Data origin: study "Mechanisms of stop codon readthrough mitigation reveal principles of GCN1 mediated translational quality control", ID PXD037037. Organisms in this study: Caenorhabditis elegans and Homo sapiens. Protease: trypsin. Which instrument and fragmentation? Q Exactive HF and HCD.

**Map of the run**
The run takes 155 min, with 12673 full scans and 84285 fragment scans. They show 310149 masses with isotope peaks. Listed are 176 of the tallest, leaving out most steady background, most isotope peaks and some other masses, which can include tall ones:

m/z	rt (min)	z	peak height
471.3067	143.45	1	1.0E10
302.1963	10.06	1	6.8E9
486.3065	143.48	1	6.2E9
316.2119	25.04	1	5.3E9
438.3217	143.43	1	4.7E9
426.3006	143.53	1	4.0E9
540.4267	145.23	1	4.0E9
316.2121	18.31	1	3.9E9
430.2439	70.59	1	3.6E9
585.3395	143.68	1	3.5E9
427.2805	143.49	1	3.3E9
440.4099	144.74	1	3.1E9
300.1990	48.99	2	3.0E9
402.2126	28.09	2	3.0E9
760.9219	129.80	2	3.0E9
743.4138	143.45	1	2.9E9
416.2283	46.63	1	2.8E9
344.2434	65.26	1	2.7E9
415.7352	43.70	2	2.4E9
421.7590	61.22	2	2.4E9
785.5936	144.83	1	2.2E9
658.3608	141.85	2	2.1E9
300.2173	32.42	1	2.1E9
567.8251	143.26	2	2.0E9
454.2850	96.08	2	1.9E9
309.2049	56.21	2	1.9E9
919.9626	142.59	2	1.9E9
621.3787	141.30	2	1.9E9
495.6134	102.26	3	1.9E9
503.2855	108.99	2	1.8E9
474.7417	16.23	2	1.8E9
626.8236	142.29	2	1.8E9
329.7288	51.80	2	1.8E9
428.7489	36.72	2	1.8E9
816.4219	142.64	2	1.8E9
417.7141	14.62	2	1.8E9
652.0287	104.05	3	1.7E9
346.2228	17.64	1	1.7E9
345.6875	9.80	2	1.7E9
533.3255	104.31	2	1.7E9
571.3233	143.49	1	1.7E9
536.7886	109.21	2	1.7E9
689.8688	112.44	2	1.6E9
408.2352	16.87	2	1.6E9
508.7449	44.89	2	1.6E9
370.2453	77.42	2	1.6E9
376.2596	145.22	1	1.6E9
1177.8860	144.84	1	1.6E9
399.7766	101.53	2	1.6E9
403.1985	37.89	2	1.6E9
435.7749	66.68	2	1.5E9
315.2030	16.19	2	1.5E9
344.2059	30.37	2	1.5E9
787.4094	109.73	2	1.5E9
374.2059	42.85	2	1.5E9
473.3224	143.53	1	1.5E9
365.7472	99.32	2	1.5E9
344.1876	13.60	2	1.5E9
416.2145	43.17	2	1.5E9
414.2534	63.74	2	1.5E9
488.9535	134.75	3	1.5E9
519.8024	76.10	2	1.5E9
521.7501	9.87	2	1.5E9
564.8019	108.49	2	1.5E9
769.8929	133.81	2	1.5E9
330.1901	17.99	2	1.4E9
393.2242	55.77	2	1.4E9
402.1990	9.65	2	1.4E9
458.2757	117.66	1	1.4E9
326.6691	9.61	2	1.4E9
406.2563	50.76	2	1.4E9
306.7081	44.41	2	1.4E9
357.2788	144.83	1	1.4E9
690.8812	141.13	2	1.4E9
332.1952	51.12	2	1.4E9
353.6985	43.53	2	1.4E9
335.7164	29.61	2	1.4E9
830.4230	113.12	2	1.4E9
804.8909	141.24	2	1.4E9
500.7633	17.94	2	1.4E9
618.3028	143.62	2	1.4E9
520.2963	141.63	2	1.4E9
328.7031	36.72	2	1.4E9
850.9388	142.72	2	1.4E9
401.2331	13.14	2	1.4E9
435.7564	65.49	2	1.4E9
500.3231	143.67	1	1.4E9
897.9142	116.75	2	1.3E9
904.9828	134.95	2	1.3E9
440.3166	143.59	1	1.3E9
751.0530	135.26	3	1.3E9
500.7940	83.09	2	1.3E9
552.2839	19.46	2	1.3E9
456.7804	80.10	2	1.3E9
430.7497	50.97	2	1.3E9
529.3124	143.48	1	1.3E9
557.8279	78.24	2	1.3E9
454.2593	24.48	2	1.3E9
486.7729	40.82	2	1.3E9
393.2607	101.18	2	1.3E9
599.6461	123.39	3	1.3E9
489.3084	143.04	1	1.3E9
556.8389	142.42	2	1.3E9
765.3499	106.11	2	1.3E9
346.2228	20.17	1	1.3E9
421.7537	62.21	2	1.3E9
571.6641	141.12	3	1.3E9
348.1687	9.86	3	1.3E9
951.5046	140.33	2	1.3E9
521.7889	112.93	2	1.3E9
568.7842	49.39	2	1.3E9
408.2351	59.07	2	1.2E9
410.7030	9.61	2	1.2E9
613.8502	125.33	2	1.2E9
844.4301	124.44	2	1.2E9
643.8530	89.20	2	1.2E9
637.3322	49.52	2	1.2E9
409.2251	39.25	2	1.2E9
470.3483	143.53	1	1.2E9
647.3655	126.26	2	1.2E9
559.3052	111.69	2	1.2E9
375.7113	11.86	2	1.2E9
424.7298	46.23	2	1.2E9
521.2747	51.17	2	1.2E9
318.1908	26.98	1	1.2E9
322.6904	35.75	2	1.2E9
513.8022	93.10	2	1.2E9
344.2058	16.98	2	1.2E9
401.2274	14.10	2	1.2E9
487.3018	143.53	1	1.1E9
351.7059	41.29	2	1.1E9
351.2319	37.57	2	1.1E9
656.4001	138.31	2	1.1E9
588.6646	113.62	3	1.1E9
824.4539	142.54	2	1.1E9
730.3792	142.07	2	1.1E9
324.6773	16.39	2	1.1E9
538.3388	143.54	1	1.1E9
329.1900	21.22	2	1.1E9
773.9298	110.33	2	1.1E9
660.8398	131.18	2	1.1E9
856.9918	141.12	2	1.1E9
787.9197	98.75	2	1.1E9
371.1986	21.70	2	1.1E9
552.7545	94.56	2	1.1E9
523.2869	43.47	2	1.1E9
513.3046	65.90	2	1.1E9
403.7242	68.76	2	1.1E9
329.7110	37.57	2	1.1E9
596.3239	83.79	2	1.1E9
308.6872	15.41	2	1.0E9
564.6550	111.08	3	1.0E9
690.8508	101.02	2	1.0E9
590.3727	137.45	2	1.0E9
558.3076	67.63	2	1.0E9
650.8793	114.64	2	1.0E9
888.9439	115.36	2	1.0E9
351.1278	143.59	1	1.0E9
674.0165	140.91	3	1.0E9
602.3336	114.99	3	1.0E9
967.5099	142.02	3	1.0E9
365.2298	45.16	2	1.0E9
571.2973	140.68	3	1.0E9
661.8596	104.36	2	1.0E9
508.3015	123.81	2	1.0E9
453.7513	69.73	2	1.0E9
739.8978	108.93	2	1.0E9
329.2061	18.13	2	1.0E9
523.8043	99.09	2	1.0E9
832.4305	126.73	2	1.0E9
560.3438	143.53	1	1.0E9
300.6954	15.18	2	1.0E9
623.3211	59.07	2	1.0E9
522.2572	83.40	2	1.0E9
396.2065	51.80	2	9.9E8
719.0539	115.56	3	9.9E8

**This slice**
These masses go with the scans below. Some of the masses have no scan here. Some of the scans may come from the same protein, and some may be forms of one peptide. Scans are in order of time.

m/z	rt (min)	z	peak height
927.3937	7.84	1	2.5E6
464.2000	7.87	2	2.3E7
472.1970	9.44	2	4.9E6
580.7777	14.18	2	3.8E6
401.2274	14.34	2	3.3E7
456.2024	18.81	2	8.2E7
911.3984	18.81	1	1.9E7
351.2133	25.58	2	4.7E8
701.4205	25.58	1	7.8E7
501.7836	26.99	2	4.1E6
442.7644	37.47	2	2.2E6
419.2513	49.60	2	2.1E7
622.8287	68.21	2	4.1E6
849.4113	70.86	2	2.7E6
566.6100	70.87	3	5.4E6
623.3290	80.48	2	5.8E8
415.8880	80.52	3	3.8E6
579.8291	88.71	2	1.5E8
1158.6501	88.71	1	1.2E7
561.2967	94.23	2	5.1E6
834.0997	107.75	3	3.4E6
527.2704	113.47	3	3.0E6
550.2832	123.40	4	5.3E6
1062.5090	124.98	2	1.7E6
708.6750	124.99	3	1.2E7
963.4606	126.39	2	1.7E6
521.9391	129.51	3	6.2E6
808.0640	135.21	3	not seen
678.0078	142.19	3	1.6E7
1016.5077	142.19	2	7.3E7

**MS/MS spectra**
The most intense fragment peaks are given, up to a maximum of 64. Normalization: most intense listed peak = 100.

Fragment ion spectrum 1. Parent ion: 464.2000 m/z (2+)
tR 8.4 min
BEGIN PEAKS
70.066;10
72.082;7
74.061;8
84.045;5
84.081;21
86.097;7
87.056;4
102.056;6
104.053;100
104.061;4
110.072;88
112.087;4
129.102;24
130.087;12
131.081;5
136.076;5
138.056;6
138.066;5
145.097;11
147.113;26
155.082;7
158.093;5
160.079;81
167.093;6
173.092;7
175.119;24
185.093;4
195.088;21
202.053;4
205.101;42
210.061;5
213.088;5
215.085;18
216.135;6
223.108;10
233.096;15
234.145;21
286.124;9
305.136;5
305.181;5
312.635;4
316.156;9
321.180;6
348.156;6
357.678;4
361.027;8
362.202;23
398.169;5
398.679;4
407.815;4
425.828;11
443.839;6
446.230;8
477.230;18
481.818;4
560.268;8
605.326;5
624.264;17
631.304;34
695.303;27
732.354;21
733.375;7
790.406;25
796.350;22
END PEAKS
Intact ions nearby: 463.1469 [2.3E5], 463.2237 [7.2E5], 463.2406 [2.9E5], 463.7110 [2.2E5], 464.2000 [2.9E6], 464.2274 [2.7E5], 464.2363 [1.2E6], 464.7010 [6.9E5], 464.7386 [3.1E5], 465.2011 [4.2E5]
Fragment ions: 147.113: y1+, 234.145: y2+, 305.181: y3+, 362.202: y4+, 477.230: y5+, 624.264: y6+, 312.635: y6++, 695.303: y7+, 348.156: y7++, 796.350: y8+, 398.679: y8++, 233.096: b2+, 129.102: y1-H2O+, 130.087: y1-NH3+, 216.135: y2-H2O+, 173.092: y4-NH3++, 560.268: y6-CH4SO+, 631.304: y7-CH4SO+, 316.156: y7-CH4SO++, 732.354: y8-CH4SO+, 215.085: b2-H2O+, 286.124: b3-H2O+, 205.101: a2+, 74.061: imm T, 84.081: imm K-NH3, 104.053: imm M
Interpretation: MTAM(ox)DGASK (0.99)
From: F-ATPase gamma subunit (CELE_Y69A2AR.18, Q95XJ0)

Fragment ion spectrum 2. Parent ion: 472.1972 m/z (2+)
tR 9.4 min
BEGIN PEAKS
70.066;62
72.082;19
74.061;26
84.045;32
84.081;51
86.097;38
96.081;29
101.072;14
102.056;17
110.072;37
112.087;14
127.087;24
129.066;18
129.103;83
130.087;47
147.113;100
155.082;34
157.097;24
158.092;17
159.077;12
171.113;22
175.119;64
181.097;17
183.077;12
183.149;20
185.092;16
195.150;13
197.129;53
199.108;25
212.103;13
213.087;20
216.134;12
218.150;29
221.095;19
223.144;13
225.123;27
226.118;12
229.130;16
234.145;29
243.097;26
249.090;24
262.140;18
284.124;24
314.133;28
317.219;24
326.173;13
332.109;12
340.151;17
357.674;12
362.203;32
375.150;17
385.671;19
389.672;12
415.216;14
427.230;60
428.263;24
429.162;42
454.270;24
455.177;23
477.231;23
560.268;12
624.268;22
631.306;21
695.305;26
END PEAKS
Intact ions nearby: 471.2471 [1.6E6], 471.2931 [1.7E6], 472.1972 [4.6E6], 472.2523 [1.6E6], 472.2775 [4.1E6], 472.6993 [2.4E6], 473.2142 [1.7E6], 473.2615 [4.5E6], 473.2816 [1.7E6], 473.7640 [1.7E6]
Against scan 1, this peptide measures about 15.99 Da heavier. The peaks in common include that scan's y1+, y2+, y4+, y5+, y6+ and y7+. Moved by the same mass: that scan's b2+ to 249.090.
Fragment ions: 147.113: y1+, 234.145: y2+, 362.203: y4+, 477.231: y5+, 624.268: y6+, 695.305: y7+, 249.090: b2+, 129.103: y1-H2O+, 130.087: y1-NH3+, 216.134: y2-H2O+, 560.268: y6-CH4SO+, 631.306: y7-CH4SO+, 389.672: y8-H2O++, 185.092: b2-CH4SO+, 221.095: a2+, 74.061: imm T, 84.081: imm K-NH3
Interpretation: M(ox)TAM(ox)DGASK (0.99)
From: F-ATPase gamma subunit (CELE_Y69A2AR.18, Q95XJ0)

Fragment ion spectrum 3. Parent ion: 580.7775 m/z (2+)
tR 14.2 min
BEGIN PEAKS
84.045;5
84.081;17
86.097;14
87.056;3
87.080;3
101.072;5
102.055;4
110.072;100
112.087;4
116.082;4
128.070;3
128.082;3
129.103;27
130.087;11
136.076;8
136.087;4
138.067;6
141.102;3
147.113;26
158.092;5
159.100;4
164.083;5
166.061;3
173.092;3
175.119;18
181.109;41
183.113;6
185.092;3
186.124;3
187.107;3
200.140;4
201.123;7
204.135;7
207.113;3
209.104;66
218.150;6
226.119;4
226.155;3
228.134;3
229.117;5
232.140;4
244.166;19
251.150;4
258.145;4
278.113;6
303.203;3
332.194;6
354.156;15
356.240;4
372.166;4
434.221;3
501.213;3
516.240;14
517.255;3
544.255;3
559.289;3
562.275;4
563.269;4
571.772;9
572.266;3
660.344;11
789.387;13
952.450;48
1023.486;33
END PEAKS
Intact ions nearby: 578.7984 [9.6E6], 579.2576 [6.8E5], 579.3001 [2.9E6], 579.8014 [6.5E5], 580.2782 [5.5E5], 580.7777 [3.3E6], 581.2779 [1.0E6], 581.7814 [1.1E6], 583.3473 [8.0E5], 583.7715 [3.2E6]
Fragment ions: 175.119: y1+, 232.140: y2+, 660.344: y6+, 789.387: y7+, 952.450: y8+, 1023.486: y9+, 209.104: b2+, 372.166: b3+, 501.213: b4+, 158.092: y1-NH3+, 354.156: b3-H2O+, 181.109: a2+, 571.772: precursor-H2O++, 572.266: precursor-NH3++, 84.045: imm E-H2O, 87.056: imm N, 102.055: imm E, 110.072: imm H, 112.087: imm R-NH3, 136.076: imm Y
Interpretation: HAYETNNVGR (0.99)
From: Complex I assembly factor TIMMDC1, mitochondrial (CELE_Y38F2AR.3, I2HAE1)

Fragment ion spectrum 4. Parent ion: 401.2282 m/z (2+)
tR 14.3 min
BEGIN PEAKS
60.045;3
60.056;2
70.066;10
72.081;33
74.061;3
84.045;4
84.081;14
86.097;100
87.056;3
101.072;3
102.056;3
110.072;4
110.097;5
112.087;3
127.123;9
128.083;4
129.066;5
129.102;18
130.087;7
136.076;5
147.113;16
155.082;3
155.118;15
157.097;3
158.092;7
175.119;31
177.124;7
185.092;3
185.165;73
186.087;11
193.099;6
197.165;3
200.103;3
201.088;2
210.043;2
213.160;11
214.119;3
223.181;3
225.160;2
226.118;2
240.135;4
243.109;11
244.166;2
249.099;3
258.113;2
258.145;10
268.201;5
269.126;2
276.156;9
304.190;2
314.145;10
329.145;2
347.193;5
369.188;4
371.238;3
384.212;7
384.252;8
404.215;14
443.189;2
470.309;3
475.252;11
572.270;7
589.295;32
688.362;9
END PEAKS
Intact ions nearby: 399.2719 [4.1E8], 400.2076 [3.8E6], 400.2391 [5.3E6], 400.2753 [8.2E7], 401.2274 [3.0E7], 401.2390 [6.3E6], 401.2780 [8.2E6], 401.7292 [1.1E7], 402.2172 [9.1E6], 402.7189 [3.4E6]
Fragment ions: 147.113: y1+, 276.156: y2+, 347.193: y3+, 404.215: y4+, 475.252: y5+, 589.295: y6+, 688.362: y7+, 213.160: b2+, 129.102: y1-H2O+, 130.087: y1-NH3+, 258.145: y2-H2O+, 572.270: y6-NH3+, 185.165: a2+, 101.072: int AG-CO, 129.066: int AG, 158.092: int NA-CO, 186.087: int NA, 200.103: int AGA, 201.088: int AE, 214.119: int VN, 243.109: int NAG, 314.145: int NAGA, 329.145: int AGAE, 72.081: imm V, 84.045: imm E-H2O, 84.081: imm K-NH3, 86.097: imm L/I, 87.056: imm N, 102.056: imm E
Interpretation: LVNAGAEK (0.99)
From: MSP domain-containing protein (msd-2, G5EEJ7)

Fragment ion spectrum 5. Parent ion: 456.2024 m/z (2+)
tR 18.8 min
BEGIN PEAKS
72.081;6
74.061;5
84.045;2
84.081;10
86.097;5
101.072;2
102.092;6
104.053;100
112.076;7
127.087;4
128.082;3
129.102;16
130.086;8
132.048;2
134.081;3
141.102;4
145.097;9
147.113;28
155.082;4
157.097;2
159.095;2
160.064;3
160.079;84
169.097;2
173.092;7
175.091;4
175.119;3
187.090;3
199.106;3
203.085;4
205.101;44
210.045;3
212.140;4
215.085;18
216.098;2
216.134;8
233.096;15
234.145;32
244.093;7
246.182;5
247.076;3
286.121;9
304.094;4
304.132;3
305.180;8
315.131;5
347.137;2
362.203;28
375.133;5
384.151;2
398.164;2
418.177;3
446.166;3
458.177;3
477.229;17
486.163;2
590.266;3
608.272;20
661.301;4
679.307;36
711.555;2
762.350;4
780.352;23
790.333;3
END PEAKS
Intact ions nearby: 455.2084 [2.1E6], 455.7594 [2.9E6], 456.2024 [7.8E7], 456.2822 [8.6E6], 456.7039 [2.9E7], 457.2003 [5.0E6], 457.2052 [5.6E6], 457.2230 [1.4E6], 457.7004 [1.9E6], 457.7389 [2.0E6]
Compared with scan 1, the neutral mass is about 16.00 Da lighter. Shared peaks include scan 1's b2+, y1+, y2+, y3+, y4+ and y5+. Shifted by that mass: scan 1's y6+ to 608.272, y7+ to 679.307, y8+ to 780.352.
Fragment ions: 147.113: y1+, 234.145: y2+, 305.180: y3+, 362.203: y4+, 477.229: y5+, 608.272: y6+, 679.307: y7+, 780.352: y8+, 233.096: b2+, 304.132: b3+, 129.102: y1-H2O+, 130.086: y1-NH3+, 216.134: y2-H2O+, 173.092: y4-NH3++, 590.266: y6-H2O+, 661.301: y7-H2O+, 762.350: y8-H2O+, 215.085: b2-H2O+, 286.121: b3-H2O+, 205.101: a2+, 175.091: int AM-CO, 203.085: int AM, 216.098: int GAS, 244.093: int DGA, 247.076: int MD, 304.094: int MDG, 375.133: int AMDG, 74.061: imm T, 84.081: imm K-NH3, 104.053: imm M
Interpretation: MTAMDGASK (0.99)
From: F-ATPase gamma subunit (CELE_Y69A2AR.18, Q95XJ0)

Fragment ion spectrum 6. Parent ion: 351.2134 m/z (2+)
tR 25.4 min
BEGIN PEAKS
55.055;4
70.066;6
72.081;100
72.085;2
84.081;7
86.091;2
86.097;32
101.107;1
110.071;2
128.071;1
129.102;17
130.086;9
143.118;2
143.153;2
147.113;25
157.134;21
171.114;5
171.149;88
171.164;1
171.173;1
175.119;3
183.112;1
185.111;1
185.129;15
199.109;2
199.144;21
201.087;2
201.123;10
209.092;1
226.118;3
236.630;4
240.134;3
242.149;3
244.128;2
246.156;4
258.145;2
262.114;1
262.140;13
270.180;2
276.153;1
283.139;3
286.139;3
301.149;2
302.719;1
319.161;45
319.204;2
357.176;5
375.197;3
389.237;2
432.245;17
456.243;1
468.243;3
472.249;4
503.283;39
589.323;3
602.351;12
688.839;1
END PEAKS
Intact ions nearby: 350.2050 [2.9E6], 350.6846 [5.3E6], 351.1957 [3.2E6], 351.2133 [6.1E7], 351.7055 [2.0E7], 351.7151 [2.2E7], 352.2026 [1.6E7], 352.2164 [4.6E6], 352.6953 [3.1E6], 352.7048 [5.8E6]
Fragment ions: 147.113: y1+, 262.140: y2+, 319.161: y3+, 432.245: y4+, 503.283: y5+, 602.351: y6+, 199.144: b2+, 270.180: b3+, 129.102: y1-H2O+, 130.086: y1-NH3+, 244.128: y2-H2O+, 301.149: y3-H2O+, 171.149: a2+, 143.118: int VA-CO, 157.134: int AI-CO, 171.114: int VA, 185.129: int AI, 242.149: int AIG, 286.139: int IGD, 357.176: int AIGD, 72.081: imm V, 84.081: imm K-NH3, 86.097: imm L/I, 101.107: imm K
Interpretation: VVAIGDK (0.99)
From: F-ATPase gamma subunit (CELE_Y69A2AR.18, Q95XJ0)

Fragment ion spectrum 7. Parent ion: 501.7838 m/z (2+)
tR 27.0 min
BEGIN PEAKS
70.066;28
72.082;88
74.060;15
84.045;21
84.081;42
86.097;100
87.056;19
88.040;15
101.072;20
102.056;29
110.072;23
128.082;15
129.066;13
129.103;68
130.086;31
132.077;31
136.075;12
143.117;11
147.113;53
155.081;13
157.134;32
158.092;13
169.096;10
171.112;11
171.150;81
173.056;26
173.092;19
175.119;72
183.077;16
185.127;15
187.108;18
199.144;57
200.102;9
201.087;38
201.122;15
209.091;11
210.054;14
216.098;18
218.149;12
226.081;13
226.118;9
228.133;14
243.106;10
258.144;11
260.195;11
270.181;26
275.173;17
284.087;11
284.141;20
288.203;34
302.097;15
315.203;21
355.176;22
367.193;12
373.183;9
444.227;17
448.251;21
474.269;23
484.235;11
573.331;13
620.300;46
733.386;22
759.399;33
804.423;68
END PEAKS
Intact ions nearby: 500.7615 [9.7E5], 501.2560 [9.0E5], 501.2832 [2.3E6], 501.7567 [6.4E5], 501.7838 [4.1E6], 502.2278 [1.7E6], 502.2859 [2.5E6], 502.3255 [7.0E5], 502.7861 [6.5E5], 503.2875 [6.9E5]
Against scan 6, this peptide measures about 301.14 Da heavier. The peaks in common include scan 6's b2+ and b3+. Moved by the same mass: scan 6's y1+ to 448.251 (y3+ here), y3+ to 620.300 (y5+ here), y4+ to 733.386 (y6+ here), y5+ to 804.423 (y7+ here).
Fragment ions: 175.119: y1+, 448.251: y3+, 620.300: y5+, 733.386: y6+, 367.193: y6++, 804.423: y7+, 199.144: b2+, 270.181: b3+, 158.092: y1-NH3+, 171.150: a2+, 72.082: imm V, 86.097: imm L/I, 88.040: imm D
Interpretation: VVAIGDK(cm)SR (0.65)
From: F-ATPase gamma subunit (CELE_Y69A2AR.18, Q95XJ0), if the peptide is right

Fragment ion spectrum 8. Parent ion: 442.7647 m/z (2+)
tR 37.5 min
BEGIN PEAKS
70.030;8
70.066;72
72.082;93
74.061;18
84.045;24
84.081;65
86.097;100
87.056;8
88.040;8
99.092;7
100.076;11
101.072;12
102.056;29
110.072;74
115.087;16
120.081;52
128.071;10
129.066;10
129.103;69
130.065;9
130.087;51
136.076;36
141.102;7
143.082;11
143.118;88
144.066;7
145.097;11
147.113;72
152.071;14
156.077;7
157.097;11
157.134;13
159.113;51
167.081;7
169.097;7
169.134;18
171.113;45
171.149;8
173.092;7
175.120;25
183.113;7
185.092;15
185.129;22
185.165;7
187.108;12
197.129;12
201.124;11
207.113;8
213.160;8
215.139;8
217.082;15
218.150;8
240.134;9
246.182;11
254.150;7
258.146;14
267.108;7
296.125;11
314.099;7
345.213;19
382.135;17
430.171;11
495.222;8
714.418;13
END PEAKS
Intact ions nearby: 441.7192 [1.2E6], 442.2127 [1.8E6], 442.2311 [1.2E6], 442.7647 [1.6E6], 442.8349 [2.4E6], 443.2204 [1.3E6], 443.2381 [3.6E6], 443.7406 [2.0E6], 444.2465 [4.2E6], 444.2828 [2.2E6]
Fragment ions: 147.113: y1+, 345.213: y3+, 714.418: y7+, 171.113: b2+, 129.103: y1-H2O+, 130.087: y1-NH3+, 143.118: a2+, 70.066: imm P, 72.082: imm V, 74.061: imm T, 84.081: imm K-NH3, 86.097: imm L/I, 87.056: imm N
Interpretation: AVAALNPTK (0.85)
From: WSN domain-containing protein (CELE_W03F11.4, O01777)

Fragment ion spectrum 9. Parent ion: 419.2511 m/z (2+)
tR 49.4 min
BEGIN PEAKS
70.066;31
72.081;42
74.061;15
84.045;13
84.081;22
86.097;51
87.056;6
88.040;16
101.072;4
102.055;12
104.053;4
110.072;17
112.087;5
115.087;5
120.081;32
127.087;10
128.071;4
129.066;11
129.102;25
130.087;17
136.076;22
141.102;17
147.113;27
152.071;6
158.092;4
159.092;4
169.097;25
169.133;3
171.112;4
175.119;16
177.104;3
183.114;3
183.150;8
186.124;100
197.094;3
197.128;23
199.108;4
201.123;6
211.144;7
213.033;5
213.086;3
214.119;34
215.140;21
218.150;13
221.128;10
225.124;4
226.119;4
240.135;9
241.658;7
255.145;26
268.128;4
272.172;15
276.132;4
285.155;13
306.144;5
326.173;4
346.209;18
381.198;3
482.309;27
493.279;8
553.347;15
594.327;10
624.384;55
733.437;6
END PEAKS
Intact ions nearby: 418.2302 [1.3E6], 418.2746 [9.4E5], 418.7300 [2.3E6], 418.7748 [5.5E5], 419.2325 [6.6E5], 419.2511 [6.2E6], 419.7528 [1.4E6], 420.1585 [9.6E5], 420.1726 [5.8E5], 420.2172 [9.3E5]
Fragment ions: 175.119: y1+, 272.172: y2+, 482.309: y4+, 241.658: y4++, 553.347: y5+, 624.384: y6+, 214.119: b2+, 285.155: b3+, 158.092: y1-NH3+, 255.145: y2-NH3+, 197.094: b2-NH3+, 268.128: b3-NH3+, 87.056: a1+, 186.124: a2+, 141.102: int AP-CO, 169.097: int AP, 171.112: int VA, 183.150: int PI-CO, 211.144: int PI, 240.135: int AAP, 70.066: imm P, 72.081: imm V, 86.097: imm L/I, 112.087: imm R-NH3
Interpretation: NVAAPIPR (0.98)
From: Large ribosomal subunit protein mL42 (mrpl-42, G5EFZ7)

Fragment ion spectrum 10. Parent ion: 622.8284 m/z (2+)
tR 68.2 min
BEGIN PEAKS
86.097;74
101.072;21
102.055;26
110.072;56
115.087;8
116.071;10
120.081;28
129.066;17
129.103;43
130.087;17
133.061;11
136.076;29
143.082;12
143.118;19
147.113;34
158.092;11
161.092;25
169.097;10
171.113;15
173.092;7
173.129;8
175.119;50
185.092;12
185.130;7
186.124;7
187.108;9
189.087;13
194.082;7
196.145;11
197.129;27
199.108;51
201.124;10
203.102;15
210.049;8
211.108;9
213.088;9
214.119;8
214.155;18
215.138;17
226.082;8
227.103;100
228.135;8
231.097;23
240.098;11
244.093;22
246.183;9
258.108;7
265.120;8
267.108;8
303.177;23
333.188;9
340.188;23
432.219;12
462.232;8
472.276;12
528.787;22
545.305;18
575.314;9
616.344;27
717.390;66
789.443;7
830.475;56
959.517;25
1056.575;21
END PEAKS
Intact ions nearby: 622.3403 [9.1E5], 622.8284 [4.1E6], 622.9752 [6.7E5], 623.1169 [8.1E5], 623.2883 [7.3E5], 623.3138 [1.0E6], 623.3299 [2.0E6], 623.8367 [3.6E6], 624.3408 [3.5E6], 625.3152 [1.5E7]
Fragment ions: 175.119: y1+, 303.177: y2+, 432.219: y3+, 545.305: y4+, 616.344: y5+, 717.390: y6+, 830.475: y7+, 959.517: y8+, 1056.575: y9+, 528.787: y9++, 189.087: b2+, 158.092: y1-NH3+, 161.092: a2+, 340.188: int PEI, 86.097: imm L/I, 101.072: imm Q, 102.055: imm E
Interpretation: TSPEITAIEQR (0.99)
From: WSN domain-containing protein (CELE_W03F11.4, O01777)

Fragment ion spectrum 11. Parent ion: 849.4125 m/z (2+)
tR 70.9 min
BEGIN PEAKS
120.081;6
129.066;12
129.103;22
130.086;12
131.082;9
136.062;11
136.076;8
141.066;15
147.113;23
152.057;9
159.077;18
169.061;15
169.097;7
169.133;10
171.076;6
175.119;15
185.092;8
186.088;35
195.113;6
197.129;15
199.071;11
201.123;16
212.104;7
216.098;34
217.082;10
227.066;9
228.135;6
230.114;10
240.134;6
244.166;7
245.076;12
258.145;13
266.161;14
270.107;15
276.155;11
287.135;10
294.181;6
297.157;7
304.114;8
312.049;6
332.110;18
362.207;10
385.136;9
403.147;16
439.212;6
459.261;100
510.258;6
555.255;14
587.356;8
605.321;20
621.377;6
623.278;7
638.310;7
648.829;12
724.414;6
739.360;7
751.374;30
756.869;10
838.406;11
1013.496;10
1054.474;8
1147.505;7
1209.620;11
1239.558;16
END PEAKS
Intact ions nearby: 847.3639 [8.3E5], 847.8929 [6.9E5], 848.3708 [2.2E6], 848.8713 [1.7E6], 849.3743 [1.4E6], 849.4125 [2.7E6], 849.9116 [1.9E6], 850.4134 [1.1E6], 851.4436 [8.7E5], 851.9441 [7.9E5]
Fragment ions: 362.207: y3+, 459.261: y4+, 587.356: y5+, 724.414: y6+, 1013.496: y9+, 1209.620: y11+, 605.321: y11++, 648.829: y12++, 756.869: y14++, 186.088: b2+, 287.135: b3+, 1239.558: b12+, 169.061: b2-NH3+, 270.107: b3-NH3+, 385.136: b4-NH3+, 294.181: int PPV, 304.114: int TDS, 623.278: int PVSSDH, 120.081: imm F
Interpretation: GQTDSPVSSDHKPPVF (0.99)
From: Uncharacterized protein (CELE_F33G12.7, Q2V4S9)

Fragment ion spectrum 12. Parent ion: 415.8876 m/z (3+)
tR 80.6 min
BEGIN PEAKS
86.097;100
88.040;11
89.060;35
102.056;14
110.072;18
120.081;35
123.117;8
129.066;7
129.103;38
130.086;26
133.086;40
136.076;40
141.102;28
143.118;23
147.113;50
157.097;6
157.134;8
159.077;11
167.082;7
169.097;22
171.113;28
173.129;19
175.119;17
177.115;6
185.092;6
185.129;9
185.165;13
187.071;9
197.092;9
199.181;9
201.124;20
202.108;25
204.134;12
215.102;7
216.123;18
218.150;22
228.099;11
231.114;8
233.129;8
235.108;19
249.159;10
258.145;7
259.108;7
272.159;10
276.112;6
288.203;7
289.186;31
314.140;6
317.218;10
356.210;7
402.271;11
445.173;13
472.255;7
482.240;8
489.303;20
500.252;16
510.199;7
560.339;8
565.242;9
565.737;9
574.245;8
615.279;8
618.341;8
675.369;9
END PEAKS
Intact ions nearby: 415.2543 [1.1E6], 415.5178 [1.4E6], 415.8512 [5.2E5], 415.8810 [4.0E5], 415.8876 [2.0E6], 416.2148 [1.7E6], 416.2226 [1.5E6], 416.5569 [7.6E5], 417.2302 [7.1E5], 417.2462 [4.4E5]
Fragment ions: 147.113: y1+, 218.150: y2+, 289.186: y3+, 402.271: y4+, 489.303: y5+, 560.339: y6+, 675.369: y7+, 169.097: b2+, 500.252: b5+, 129.103: y1-H2O+, 130.086: y1-NH3+, 201.124: y2-NH3+, 272.159: y3-NH3+, 482.240: b5-H2O+, 141.102: a2+, 472.255: a5+, 615.279: int PPSFAD, 86.097: imm L/I, 88.040: imm D, 120.081: imm F
Interpretation: APPSFADASIAAK (0.99)
From: F-ATPase gamma subunit (CELE_Y69A2AR.18, Q95XJ0)

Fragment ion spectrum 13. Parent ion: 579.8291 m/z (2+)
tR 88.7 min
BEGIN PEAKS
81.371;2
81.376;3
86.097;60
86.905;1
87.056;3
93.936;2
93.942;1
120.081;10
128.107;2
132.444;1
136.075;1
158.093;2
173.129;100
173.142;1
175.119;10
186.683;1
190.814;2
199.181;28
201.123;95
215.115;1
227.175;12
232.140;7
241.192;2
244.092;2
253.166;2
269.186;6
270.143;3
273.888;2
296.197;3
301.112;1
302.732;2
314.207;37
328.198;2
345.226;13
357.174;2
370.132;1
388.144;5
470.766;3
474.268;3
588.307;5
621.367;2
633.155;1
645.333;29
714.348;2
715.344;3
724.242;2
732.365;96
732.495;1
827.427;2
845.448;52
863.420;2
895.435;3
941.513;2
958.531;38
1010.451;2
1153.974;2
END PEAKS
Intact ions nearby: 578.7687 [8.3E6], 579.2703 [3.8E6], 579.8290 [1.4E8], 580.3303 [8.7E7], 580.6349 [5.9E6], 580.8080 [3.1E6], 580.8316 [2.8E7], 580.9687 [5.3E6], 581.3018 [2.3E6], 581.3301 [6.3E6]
Fragment ions: 175.119: y1+, 232.140: y2+, 345.226: y3+, 474.268: y4+, 588.307: y5+, 645.333: y6+, 732.365: y7+, 845.448: y8+, 958.531: y9+, 201.123: b2+, 314.207: b3+, 158.093: y1-NH3+, 215.115: y2-NH3+, 328.198: y3-NH3+, 714.348: y7-H2O+, 715.344: y7-NH3+, 941.513: y9-NH3+, 470.766: y9-H2O++, 296.197: b3-H2O+, 173.129: a2+, 199.181: int IL-CO, 227.175: int IL, 244.092: int NE, 301.112: int GNE, 357.174: int NEI, 388.144: int SGNE, 86.097: imm L/I, 87.056: imm N
Interpretation: SILLSGNEIGR (0.99)
From: F-ATPase gamma subunit (CELE_Y69A2AR.18, Q95XJ0)

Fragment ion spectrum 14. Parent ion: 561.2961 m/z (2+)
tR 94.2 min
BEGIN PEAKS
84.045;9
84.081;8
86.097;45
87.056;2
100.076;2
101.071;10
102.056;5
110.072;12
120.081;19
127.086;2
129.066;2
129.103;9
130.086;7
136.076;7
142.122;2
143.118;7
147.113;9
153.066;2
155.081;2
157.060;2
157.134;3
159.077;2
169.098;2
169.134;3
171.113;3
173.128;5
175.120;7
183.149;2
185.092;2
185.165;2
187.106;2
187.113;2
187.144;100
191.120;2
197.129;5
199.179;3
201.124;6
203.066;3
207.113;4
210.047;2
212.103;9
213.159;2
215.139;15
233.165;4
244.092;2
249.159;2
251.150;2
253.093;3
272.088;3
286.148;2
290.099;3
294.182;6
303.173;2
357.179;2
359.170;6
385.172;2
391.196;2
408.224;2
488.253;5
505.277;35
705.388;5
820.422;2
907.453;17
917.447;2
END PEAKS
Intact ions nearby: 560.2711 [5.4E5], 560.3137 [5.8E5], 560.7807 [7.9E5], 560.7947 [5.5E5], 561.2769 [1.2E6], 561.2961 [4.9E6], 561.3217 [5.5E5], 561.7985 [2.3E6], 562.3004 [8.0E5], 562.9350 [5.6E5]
Fragment ions: 147.113: y1+, 294.182: y2+, 408.224: y3+, 505.277: y4+, 705.388: y6+, 820.422: y7+, 907.453: y8+, 215.139: b2+, 129.103: y1-H2O+, 130.086: y1-NH3+, 391.196: y3-NH3+, 488.253: y4-NH3+, 197.129: b2-H2O+, 187.144: a2+, 173.128: int LS-CO, 201.124: int LS, 203.066: int SD, 212.103: int PN, 272.088: int SDS-H2O, 290.099: int SDS, 359.170: int PNF, 84.081: imm K-NH3, 86.097: imm L/I, 87.056: imm N, 120.081: imm F
Interpretation: TLSDSLPNFK (0.99)
From: WSN domain-containing protein (CELE_W03F11.4, O01777)

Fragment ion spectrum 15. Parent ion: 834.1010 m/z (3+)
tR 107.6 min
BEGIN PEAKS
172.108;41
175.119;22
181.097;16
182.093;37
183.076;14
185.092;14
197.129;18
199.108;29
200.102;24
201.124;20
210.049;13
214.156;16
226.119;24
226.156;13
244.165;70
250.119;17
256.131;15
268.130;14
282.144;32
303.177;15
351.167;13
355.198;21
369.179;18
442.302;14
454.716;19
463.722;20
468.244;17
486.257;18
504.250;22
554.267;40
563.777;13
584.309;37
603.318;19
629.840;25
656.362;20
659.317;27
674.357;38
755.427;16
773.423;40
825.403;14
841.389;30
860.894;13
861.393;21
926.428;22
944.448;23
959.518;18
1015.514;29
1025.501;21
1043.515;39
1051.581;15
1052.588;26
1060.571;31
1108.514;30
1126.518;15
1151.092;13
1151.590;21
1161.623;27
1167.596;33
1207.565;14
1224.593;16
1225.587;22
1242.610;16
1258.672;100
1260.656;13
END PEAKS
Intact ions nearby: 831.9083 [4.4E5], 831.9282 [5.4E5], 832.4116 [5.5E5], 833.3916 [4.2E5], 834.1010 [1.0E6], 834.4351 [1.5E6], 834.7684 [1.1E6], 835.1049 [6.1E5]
Fragment ions: 244.165: y2+, 504.250: y4+, 603.318: y5+, 674.357: y6+, 773.423: y7+, 959.518: y9+, 1060.571: y10+, 1161.623: y11+, 1258.672: y12+, 629.840: y12++, 1151.092: y22++, 200.102: b2+, 1242.610: b12+, 226.156: y2-H2O+, 355.198: y3-H2O+, 182.093: b2-H2O+, 183.076: b2-NH3+, 841.389: b8-NH3+, 1126.518: b11-NH3+, 1224.593: b12-H2O+, 1225.587: b12-NH3+, 172.108: a2+, 181.097: int PT-H2O, 185.092: int PS, 197.129: int VP, 199.108: int PT, 201.124: int TV, 486.257: int PTTSV, 659.317: int PPPHTE, 1151.590: y22++ iso1
Interpretation: QAPPPHTEPSTVPTTSVVAVMEPK (0.90)
From: Complex I assembly factor TIMMDC1, mitochondrial (CELE_Y38F2AR.3, I2HAE1)

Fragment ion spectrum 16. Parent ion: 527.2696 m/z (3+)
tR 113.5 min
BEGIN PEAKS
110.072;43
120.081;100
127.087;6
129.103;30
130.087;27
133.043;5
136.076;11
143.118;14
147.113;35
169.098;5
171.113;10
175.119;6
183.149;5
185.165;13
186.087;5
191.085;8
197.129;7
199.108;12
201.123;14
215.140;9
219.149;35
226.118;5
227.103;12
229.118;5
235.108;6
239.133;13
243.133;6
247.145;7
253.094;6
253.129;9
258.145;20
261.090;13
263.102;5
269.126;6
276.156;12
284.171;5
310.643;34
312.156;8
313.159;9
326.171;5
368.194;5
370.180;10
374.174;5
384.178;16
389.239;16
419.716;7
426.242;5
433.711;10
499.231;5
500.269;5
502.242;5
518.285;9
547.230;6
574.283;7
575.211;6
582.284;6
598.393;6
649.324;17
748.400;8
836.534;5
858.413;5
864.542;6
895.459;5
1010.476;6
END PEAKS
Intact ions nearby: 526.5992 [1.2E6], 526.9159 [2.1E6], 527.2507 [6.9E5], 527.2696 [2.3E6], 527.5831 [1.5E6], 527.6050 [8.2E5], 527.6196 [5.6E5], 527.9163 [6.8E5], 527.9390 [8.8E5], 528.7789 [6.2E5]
Fragment ions: 147.113: y1+, 284.171: y2+, 502.242: y4+, 858.413: y7+, 582.284: y10++, 247.145: b2+, 129.103: y1-H2O+, 130.087: y1-NH3+, 219.149: a2+, 110.072: imm H, 120.081: imm F
Interpretation: FVGLTGFDIQAM(ox)HK (0.90)
From: WSN domain-containing protein (CELE_W03F11.4, O01777)
Probably co-isolated: M(ox)ANVHDFVMELEK, charge 3, m/z 526.92; its peaks: 276.156: y2+, 389.239: y3+, 518.285: y4+, 649.324: y5+, 895.459: y7+

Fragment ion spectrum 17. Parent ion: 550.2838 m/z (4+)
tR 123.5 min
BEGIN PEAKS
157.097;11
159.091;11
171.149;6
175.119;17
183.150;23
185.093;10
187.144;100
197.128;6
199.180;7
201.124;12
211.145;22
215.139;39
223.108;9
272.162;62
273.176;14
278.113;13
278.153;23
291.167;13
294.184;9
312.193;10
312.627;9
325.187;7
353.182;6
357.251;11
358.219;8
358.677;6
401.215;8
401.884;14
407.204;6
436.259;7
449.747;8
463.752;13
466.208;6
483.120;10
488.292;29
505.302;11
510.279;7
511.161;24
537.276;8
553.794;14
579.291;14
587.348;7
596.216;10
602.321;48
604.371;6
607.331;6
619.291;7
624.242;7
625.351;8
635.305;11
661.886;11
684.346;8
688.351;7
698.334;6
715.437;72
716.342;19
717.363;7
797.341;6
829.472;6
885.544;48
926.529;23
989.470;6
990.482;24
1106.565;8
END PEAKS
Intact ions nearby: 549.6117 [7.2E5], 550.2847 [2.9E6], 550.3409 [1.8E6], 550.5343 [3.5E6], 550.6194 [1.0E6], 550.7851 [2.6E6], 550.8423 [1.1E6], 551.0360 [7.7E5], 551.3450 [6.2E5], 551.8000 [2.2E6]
Fragment ions: 278.153: y2+, 488.292: y4+, 625.351: y5+, 510.279: y9++, 553.794: y10++, 602.321: y11++, 401.884: y11+++, 278.113: b2+, 797.341: b7+
Interpretation: YNFDSLGVVPSSGHLHPLMK (0.90)
From: phenylalanine--tRNA ligase (fars-1, Q9GYS8)

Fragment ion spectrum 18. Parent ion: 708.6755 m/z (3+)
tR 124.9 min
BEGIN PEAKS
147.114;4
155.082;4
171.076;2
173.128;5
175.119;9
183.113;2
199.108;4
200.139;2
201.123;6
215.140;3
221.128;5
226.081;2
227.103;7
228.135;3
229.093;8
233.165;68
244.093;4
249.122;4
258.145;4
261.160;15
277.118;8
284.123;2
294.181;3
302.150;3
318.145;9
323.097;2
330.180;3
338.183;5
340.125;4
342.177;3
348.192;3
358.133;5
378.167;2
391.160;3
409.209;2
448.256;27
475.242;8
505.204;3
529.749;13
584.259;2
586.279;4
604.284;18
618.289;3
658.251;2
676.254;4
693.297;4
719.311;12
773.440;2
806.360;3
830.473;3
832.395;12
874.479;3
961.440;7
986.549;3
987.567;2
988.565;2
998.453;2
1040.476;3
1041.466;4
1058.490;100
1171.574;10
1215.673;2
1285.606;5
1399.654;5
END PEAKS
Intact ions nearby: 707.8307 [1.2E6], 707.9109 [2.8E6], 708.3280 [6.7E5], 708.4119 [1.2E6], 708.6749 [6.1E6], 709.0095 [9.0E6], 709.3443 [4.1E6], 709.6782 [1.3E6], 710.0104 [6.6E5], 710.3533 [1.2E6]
Fragment ions: 175.119: y1+, 338.183: y2+, 475.242: y3+, 604.284: y4+, 719.311: y5+, 832.395: y6+, 961.440: y7+, 1058.490: y8+, 529.749: y8++, 1171.574: y9+, 1285.606: y10+, 1399.654: y11+, 261.160: b2+, 348.192: b3+, 1040.476: y8-H2O+, 1041.466: y8-NH3+, 330.180: b3-H2O+, 233.165: a2+, 173.128: int IS-CO, 183.113: int IS-H2O, 199.108: int PE-CO, 200.139: int NL-CO, 201.123: int IS, 221.128: int TF-CO, 226.081: int EN-H2O, 227.103: int PE, 228.135: int NL, 229.093: int NN, 244.093: int EN, 249.122: int TF, 277.118: int FE, 340.125: int ENN-H2O, 342.177: int NNL, 358.133: int ENN, 378.167: int TFE, 391.160: int FEN, 505.204: int FENN, 584.259: int PEIDE
Interpretation: FISTFENNLPEIDEHYR (0.99)
From: WSN domain-containing protein (CELE_W03F11.4, O01777)

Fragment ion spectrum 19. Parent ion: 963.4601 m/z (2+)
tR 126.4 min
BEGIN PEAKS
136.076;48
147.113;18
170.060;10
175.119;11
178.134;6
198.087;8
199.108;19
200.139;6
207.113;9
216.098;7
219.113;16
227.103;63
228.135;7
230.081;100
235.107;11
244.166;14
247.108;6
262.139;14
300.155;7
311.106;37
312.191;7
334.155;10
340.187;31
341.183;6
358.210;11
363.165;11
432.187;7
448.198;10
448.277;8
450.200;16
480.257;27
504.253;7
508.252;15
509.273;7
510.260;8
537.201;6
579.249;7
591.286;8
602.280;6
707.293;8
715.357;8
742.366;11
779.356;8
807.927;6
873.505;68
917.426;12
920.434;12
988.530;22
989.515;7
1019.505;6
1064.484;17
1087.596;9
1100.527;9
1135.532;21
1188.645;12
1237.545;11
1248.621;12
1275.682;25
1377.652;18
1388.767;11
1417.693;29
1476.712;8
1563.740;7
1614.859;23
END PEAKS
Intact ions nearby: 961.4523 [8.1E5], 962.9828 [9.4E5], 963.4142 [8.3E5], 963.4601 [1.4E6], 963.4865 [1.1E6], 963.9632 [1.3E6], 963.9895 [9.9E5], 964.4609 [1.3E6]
Fragment ions: 147.113: y1+, 244.166: y2+, 358.210: y3+, 602.280: y5+, 715.357: y6+, 917.426: y8+, 1064.484: y9+, 1135.532: y10+, 1248.621: y11+, 1377.652: y12+, 1476.712: y13+, 1563.740: y14+, 235.107: b2+, 363.165: b3+, 450.200: b4+, 341.183: y3-NH3+, 432.187: b4-H2O+, 207.113: a2+, 136.076: imm Y
Interpretation: YAQSVELAFSDIEDNPK (0.99)
From: WSN domain-containing protein (CELE_W03F11.4, O01777)

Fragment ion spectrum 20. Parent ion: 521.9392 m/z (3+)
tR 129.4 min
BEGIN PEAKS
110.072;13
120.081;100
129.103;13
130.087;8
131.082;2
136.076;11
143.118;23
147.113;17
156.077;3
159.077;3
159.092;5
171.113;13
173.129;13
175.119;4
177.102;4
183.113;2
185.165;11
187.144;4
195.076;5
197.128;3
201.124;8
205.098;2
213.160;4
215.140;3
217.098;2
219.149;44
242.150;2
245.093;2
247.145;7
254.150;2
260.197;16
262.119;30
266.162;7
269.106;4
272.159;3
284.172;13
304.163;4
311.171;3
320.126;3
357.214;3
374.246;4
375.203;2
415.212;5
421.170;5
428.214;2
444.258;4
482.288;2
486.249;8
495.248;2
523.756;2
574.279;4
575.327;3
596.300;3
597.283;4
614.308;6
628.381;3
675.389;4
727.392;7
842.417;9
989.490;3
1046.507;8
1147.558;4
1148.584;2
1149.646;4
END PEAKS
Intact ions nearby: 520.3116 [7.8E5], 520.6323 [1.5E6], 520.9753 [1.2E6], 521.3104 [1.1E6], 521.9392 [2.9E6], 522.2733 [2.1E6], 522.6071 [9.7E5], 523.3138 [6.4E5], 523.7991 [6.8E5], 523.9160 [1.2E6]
Compared with scan 16, the neutral mass is about 15.99 Da lighter. The peaks in common include scan 16's b2+, y1+ and y2+. Moved by the same mass, divided by the ion's charge: scan 16's y4+ to 486.249, y7+ to 842.417, y10++ to 574.279.
Fragment ions: 147.113: y1+, 284.172: y2+, 415.212: y3+, 486.249: y4+, 614.308: y5+, 727.392: y6+, 842.417: y7+, 989.490: y8+, 495.248: y8++, 1046.507: y9+, 523.756: y9++, 1147.558: y10+, 574.279: y10++, 247.145: b2+, 304.163: b3+, 129.103: y1-H2O+, 130.087: y1-NH3+, 266.162: y2-H2O+, 597.283: y5-NH3+, 219.149: a2+, 131.082: int TG-CO, 143.118: int GL-CO, 159.077: int TG, 171.113: int GL, 177.102: int GF-CO, 187.144: int LT-CO, 197.128: int LT-H2O, 205.098: int GF, 215.140: int LT, 242.150: int IQ, 254.150: int GLT-H2O, 269.106: int MH, 272.159: int GLT, 320.126: int GFD, 421.170: int TGFD, 428.214: int DIQA, 110.072: imm H, 120.081: imm F
Interpretation: FVGLTGFDIQAMHK (0.99)
From: WSN domain-containing protein (CELE_W03F11.4, O01777)

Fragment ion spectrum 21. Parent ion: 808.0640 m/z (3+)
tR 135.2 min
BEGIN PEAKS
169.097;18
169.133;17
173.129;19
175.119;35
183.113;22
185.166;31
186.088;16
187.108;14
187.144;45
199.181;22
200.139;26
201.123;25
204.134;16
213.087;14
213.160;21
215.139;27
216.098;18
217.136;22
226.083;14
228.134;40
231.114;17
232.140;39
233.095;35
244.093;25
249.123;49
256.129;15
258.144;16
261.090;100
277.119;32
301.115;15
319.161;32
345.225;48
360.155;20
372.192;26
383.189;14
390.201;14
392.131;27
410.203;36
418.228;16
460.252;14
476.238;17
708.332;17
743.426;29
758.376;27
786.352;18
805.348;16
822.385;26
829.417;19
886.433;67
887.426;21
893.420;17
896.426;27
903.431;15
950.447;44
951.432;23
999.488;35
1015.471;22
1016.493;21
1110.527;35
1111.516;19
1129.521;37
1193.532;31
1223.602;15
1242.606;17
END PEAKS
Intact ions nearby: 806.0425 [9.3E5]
Fragment ions: 175.119: y1+, 232.140: y2+, 345.225: y3+, 460.252: y4+, 708.332: y6+, 822.385: y7+, 893.420: y8+, 950.447: y9+, 1193.532: y11+, 277.119: b2+, 390.201: b3+, 903.431: b8+, 1016.493: b9+, 758.376: y7-CH4SO+, 805.348: y7-NH3+, 829.417: y8-CH4SO+, 886.433: y9-CH4SO+, 1129.521: y11-CH4SO+, 1242.606: y12-CH4SO+, 372.192: b3-H2O+, 786.352: b7-H2O+, 999.488: b9-NH3+, 249.123: a2+, 301.115: int NEG
Interpretation: EFLANNDVIVINEGANTM(ox)DIGR picked at isotope +1 (0.99)
From: 2-hydroxyacyl-CoA lyase (hacl-1, Q17474)

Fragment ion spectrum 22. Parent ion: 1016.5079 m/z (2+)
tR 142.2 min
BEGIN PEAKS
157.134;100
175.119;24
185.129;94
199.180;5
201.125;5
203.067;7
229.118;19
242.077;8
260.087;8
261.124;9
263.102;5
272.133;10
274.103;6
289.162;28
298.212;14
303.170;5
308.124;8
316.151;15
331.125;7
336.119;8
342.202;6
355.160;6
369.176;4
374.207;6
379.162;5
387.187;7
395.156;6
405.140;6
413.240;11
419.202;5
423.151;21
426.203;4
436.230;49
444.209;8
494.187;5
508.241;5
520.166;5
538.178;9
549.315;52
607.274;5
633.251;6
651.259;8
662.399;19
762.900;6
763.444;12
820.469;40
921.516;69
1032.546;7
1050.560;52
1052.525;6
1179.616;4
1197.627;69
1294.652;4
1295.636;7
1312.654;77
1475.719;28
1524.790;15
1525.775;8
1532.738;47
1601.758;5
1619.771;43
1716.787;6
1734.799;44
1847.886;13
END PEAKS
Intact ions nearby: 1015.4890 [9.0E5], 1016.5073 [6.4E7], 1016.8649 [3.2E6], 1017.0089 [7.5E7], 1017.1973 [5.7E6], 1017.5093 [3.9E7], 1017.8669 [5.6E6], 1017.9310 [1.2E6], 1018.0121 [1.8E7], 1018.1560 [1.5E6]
Fragment ions: 175.119: y1+, 289.162: y2+, 436.230: y3+, 549.315: y4+, 662.399: y5+, 763.444: y6+, 820.469: y7+, 921.516: y8+, 1050.560: y9+, 1197.627: y10+, 1312.654: y11+, 1475.719: y12+, 1532.738: y13+, 1619.771: y14+, 1734.799: y15+, 1847.886: y16+, 185.129: b2+, 298.212: b3+, 413.240: b4+, 272.133: y2-NH3+, 419.202: y3-NH3+, 1032.546: y9-H2O+, 1179.616: y10-H2O+, 1294.652: y11-H2O+, 1295.636: y11-NH3+, 1601.758: y14-H2O+, 1716.787: y15-H2O+, 157.134: a2+, 201.125: int LD-CO, 203.067: int DS, 229.118: int LD, 242.077: int DSG-H2O, 260.087: int DSG, 263.102: int DF, 308.124: int SGY, 316.151: int LDS, 336.119: int GYD, 342.202: int ILD, 423.151: int DSGY
Interpretation: AILDSGYDFETGTILFNR (0.99)
From: F-ATPase gamma subunit (CELE_Y69A2AR.18, Q95XJ0)

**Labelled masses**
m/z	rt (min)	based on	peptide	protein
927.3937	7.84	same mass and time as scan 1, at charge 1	MTAM(ox)DGASK	F-ATPase gamma subunit (Q95XJ0)
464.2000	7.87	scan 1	MTAM(ox)DGASK	F-ATPase gamma subunit (Q95XJ0)
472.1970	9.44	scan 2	M(ox)TAM(ox)DGASK	F-ATPase gamma subunit (Q95XJ0)
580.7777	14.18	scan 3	HAYETNNVGR	Complex I assembly factor TIMMDC1, mitochondrial (I2HAE1)
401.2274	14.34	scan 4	LVNAGAEK	msd-2
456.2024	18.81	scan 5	MTAMDGASK	F-ATPase gamma subunit (Q95XJ0)
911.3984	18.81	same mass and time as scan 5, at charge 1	MTAMDGASK	F-ATPase gamma subunit (Q95XJ0)
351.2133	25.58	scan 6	VVAIGDK	F-ATPase gamma subunit (Q95XJ0)
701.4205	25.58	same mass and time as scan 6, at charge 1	VVAIGDK	F-ATPase gamma subunit (Q95XJ0)
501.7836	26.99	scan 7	VVAIGDK(cm)SR (uncertain)	F-ATPase gamma subunit (Q95XJ0), if the peptide is right
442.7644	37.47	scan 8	AVAALNPTK	WSN domain-containing protein (O01777)
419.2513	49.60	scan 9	NVAAPIPR	mrpl-42
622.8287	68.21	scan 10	TSPEITAIEQR	WSN domain-containing protein (O01777)
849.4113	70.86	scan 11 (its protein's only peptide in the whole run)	GQTDSPVSSDHKPPVF	Uncharacterized protein (Q2V4S9) (rests on one peptide)
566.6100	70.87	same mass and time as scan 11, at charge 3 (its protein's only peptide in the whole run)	GQTDSPVSSDHKPPVF	Uncharacterized protein (Q2V4S9) (rests on one peptide)
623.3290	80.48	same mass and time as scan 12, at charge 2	APPSFADASIAAK	F-ATPase gamma subunit (Q95XJ0)
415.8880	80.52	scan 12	APPSFADASIAAK	F-ATPase gamma subunit (Q95XJ0)
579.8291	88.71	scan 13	SILLSGNEIGR	F-ATPase gamma subunit (Q95XJ0)
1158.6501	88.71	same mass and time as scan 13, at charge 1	SILLSGNEIGR	F-ATPase gamma subunit (Q95XJ0)
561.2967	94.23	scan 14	TLSDSLPNFK	WSN domain-containing protein (O01777)
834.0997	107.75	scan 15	QAPPPHTEPSTVPTTSVVAVMEPK	Complex I assembly factor TIMMDC1, mitochondrial (I2HAE1)
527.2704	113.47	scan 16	FVGLTGFDIQAM(ox)HK	WSN domain-containing protein (O01777)
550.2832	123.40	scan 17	YNFDSLGVVPSSGHLHPLMK	fars-1
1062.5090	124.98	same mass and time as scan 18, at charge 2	FISTFENNLPEIDEHYR	WSN domain-containing protein (O01777)
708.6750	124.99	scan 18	FISTFENNLPEIDEHYR	WSN domain-containing protein (O01777)
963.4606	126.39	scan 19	YAQSVELAFSDIEDNPK	WSN domain-containing protein (O01777)
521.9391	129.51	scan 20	FVGLTGFDIQAMHK	WSN domain-containing protein (O01777)
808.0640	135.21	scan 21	EFLANNDVIVINEGANTM(ox)DIGR picked at isotope +1	hacl-1
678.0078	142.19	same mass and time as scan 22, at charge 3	AILDSGYDFETGTILFNR	F-ATPase gamma subunit (Q95XJ0)
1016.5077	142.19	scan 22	AILDSGYDFETGTILFNR	F-ATPase gamma subunit (Q95XJ0)

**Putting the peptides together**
- Scans 1, 2, 5, 6, 12, 13 and 22: 5 peptides of F-ATPase gamma subunit (CELE_Y69A2AR.18, Q95XJ0). These scans cover residues 132-138, 150-191 and 256-264 of its 299 residues. Scan 7 may belong here too.
- Scans 3 and 15: 2 peptides of Complex I assembly factor TIMMDC1, mitochondrial (CELE_Y38F2AR.3, I2HAE1). These scans cover residues 30-53 and 109-118 of its 288 residues.
- Scans 8, 10, 14, 16, 18, 19 and 20: 6 peptides of WSN domain-containing protein (CELE_W03F11.4, O01777). These scans cover residues 46-55, 119-129, 177-193, 511-527 and 718-740 of its 1371 residues.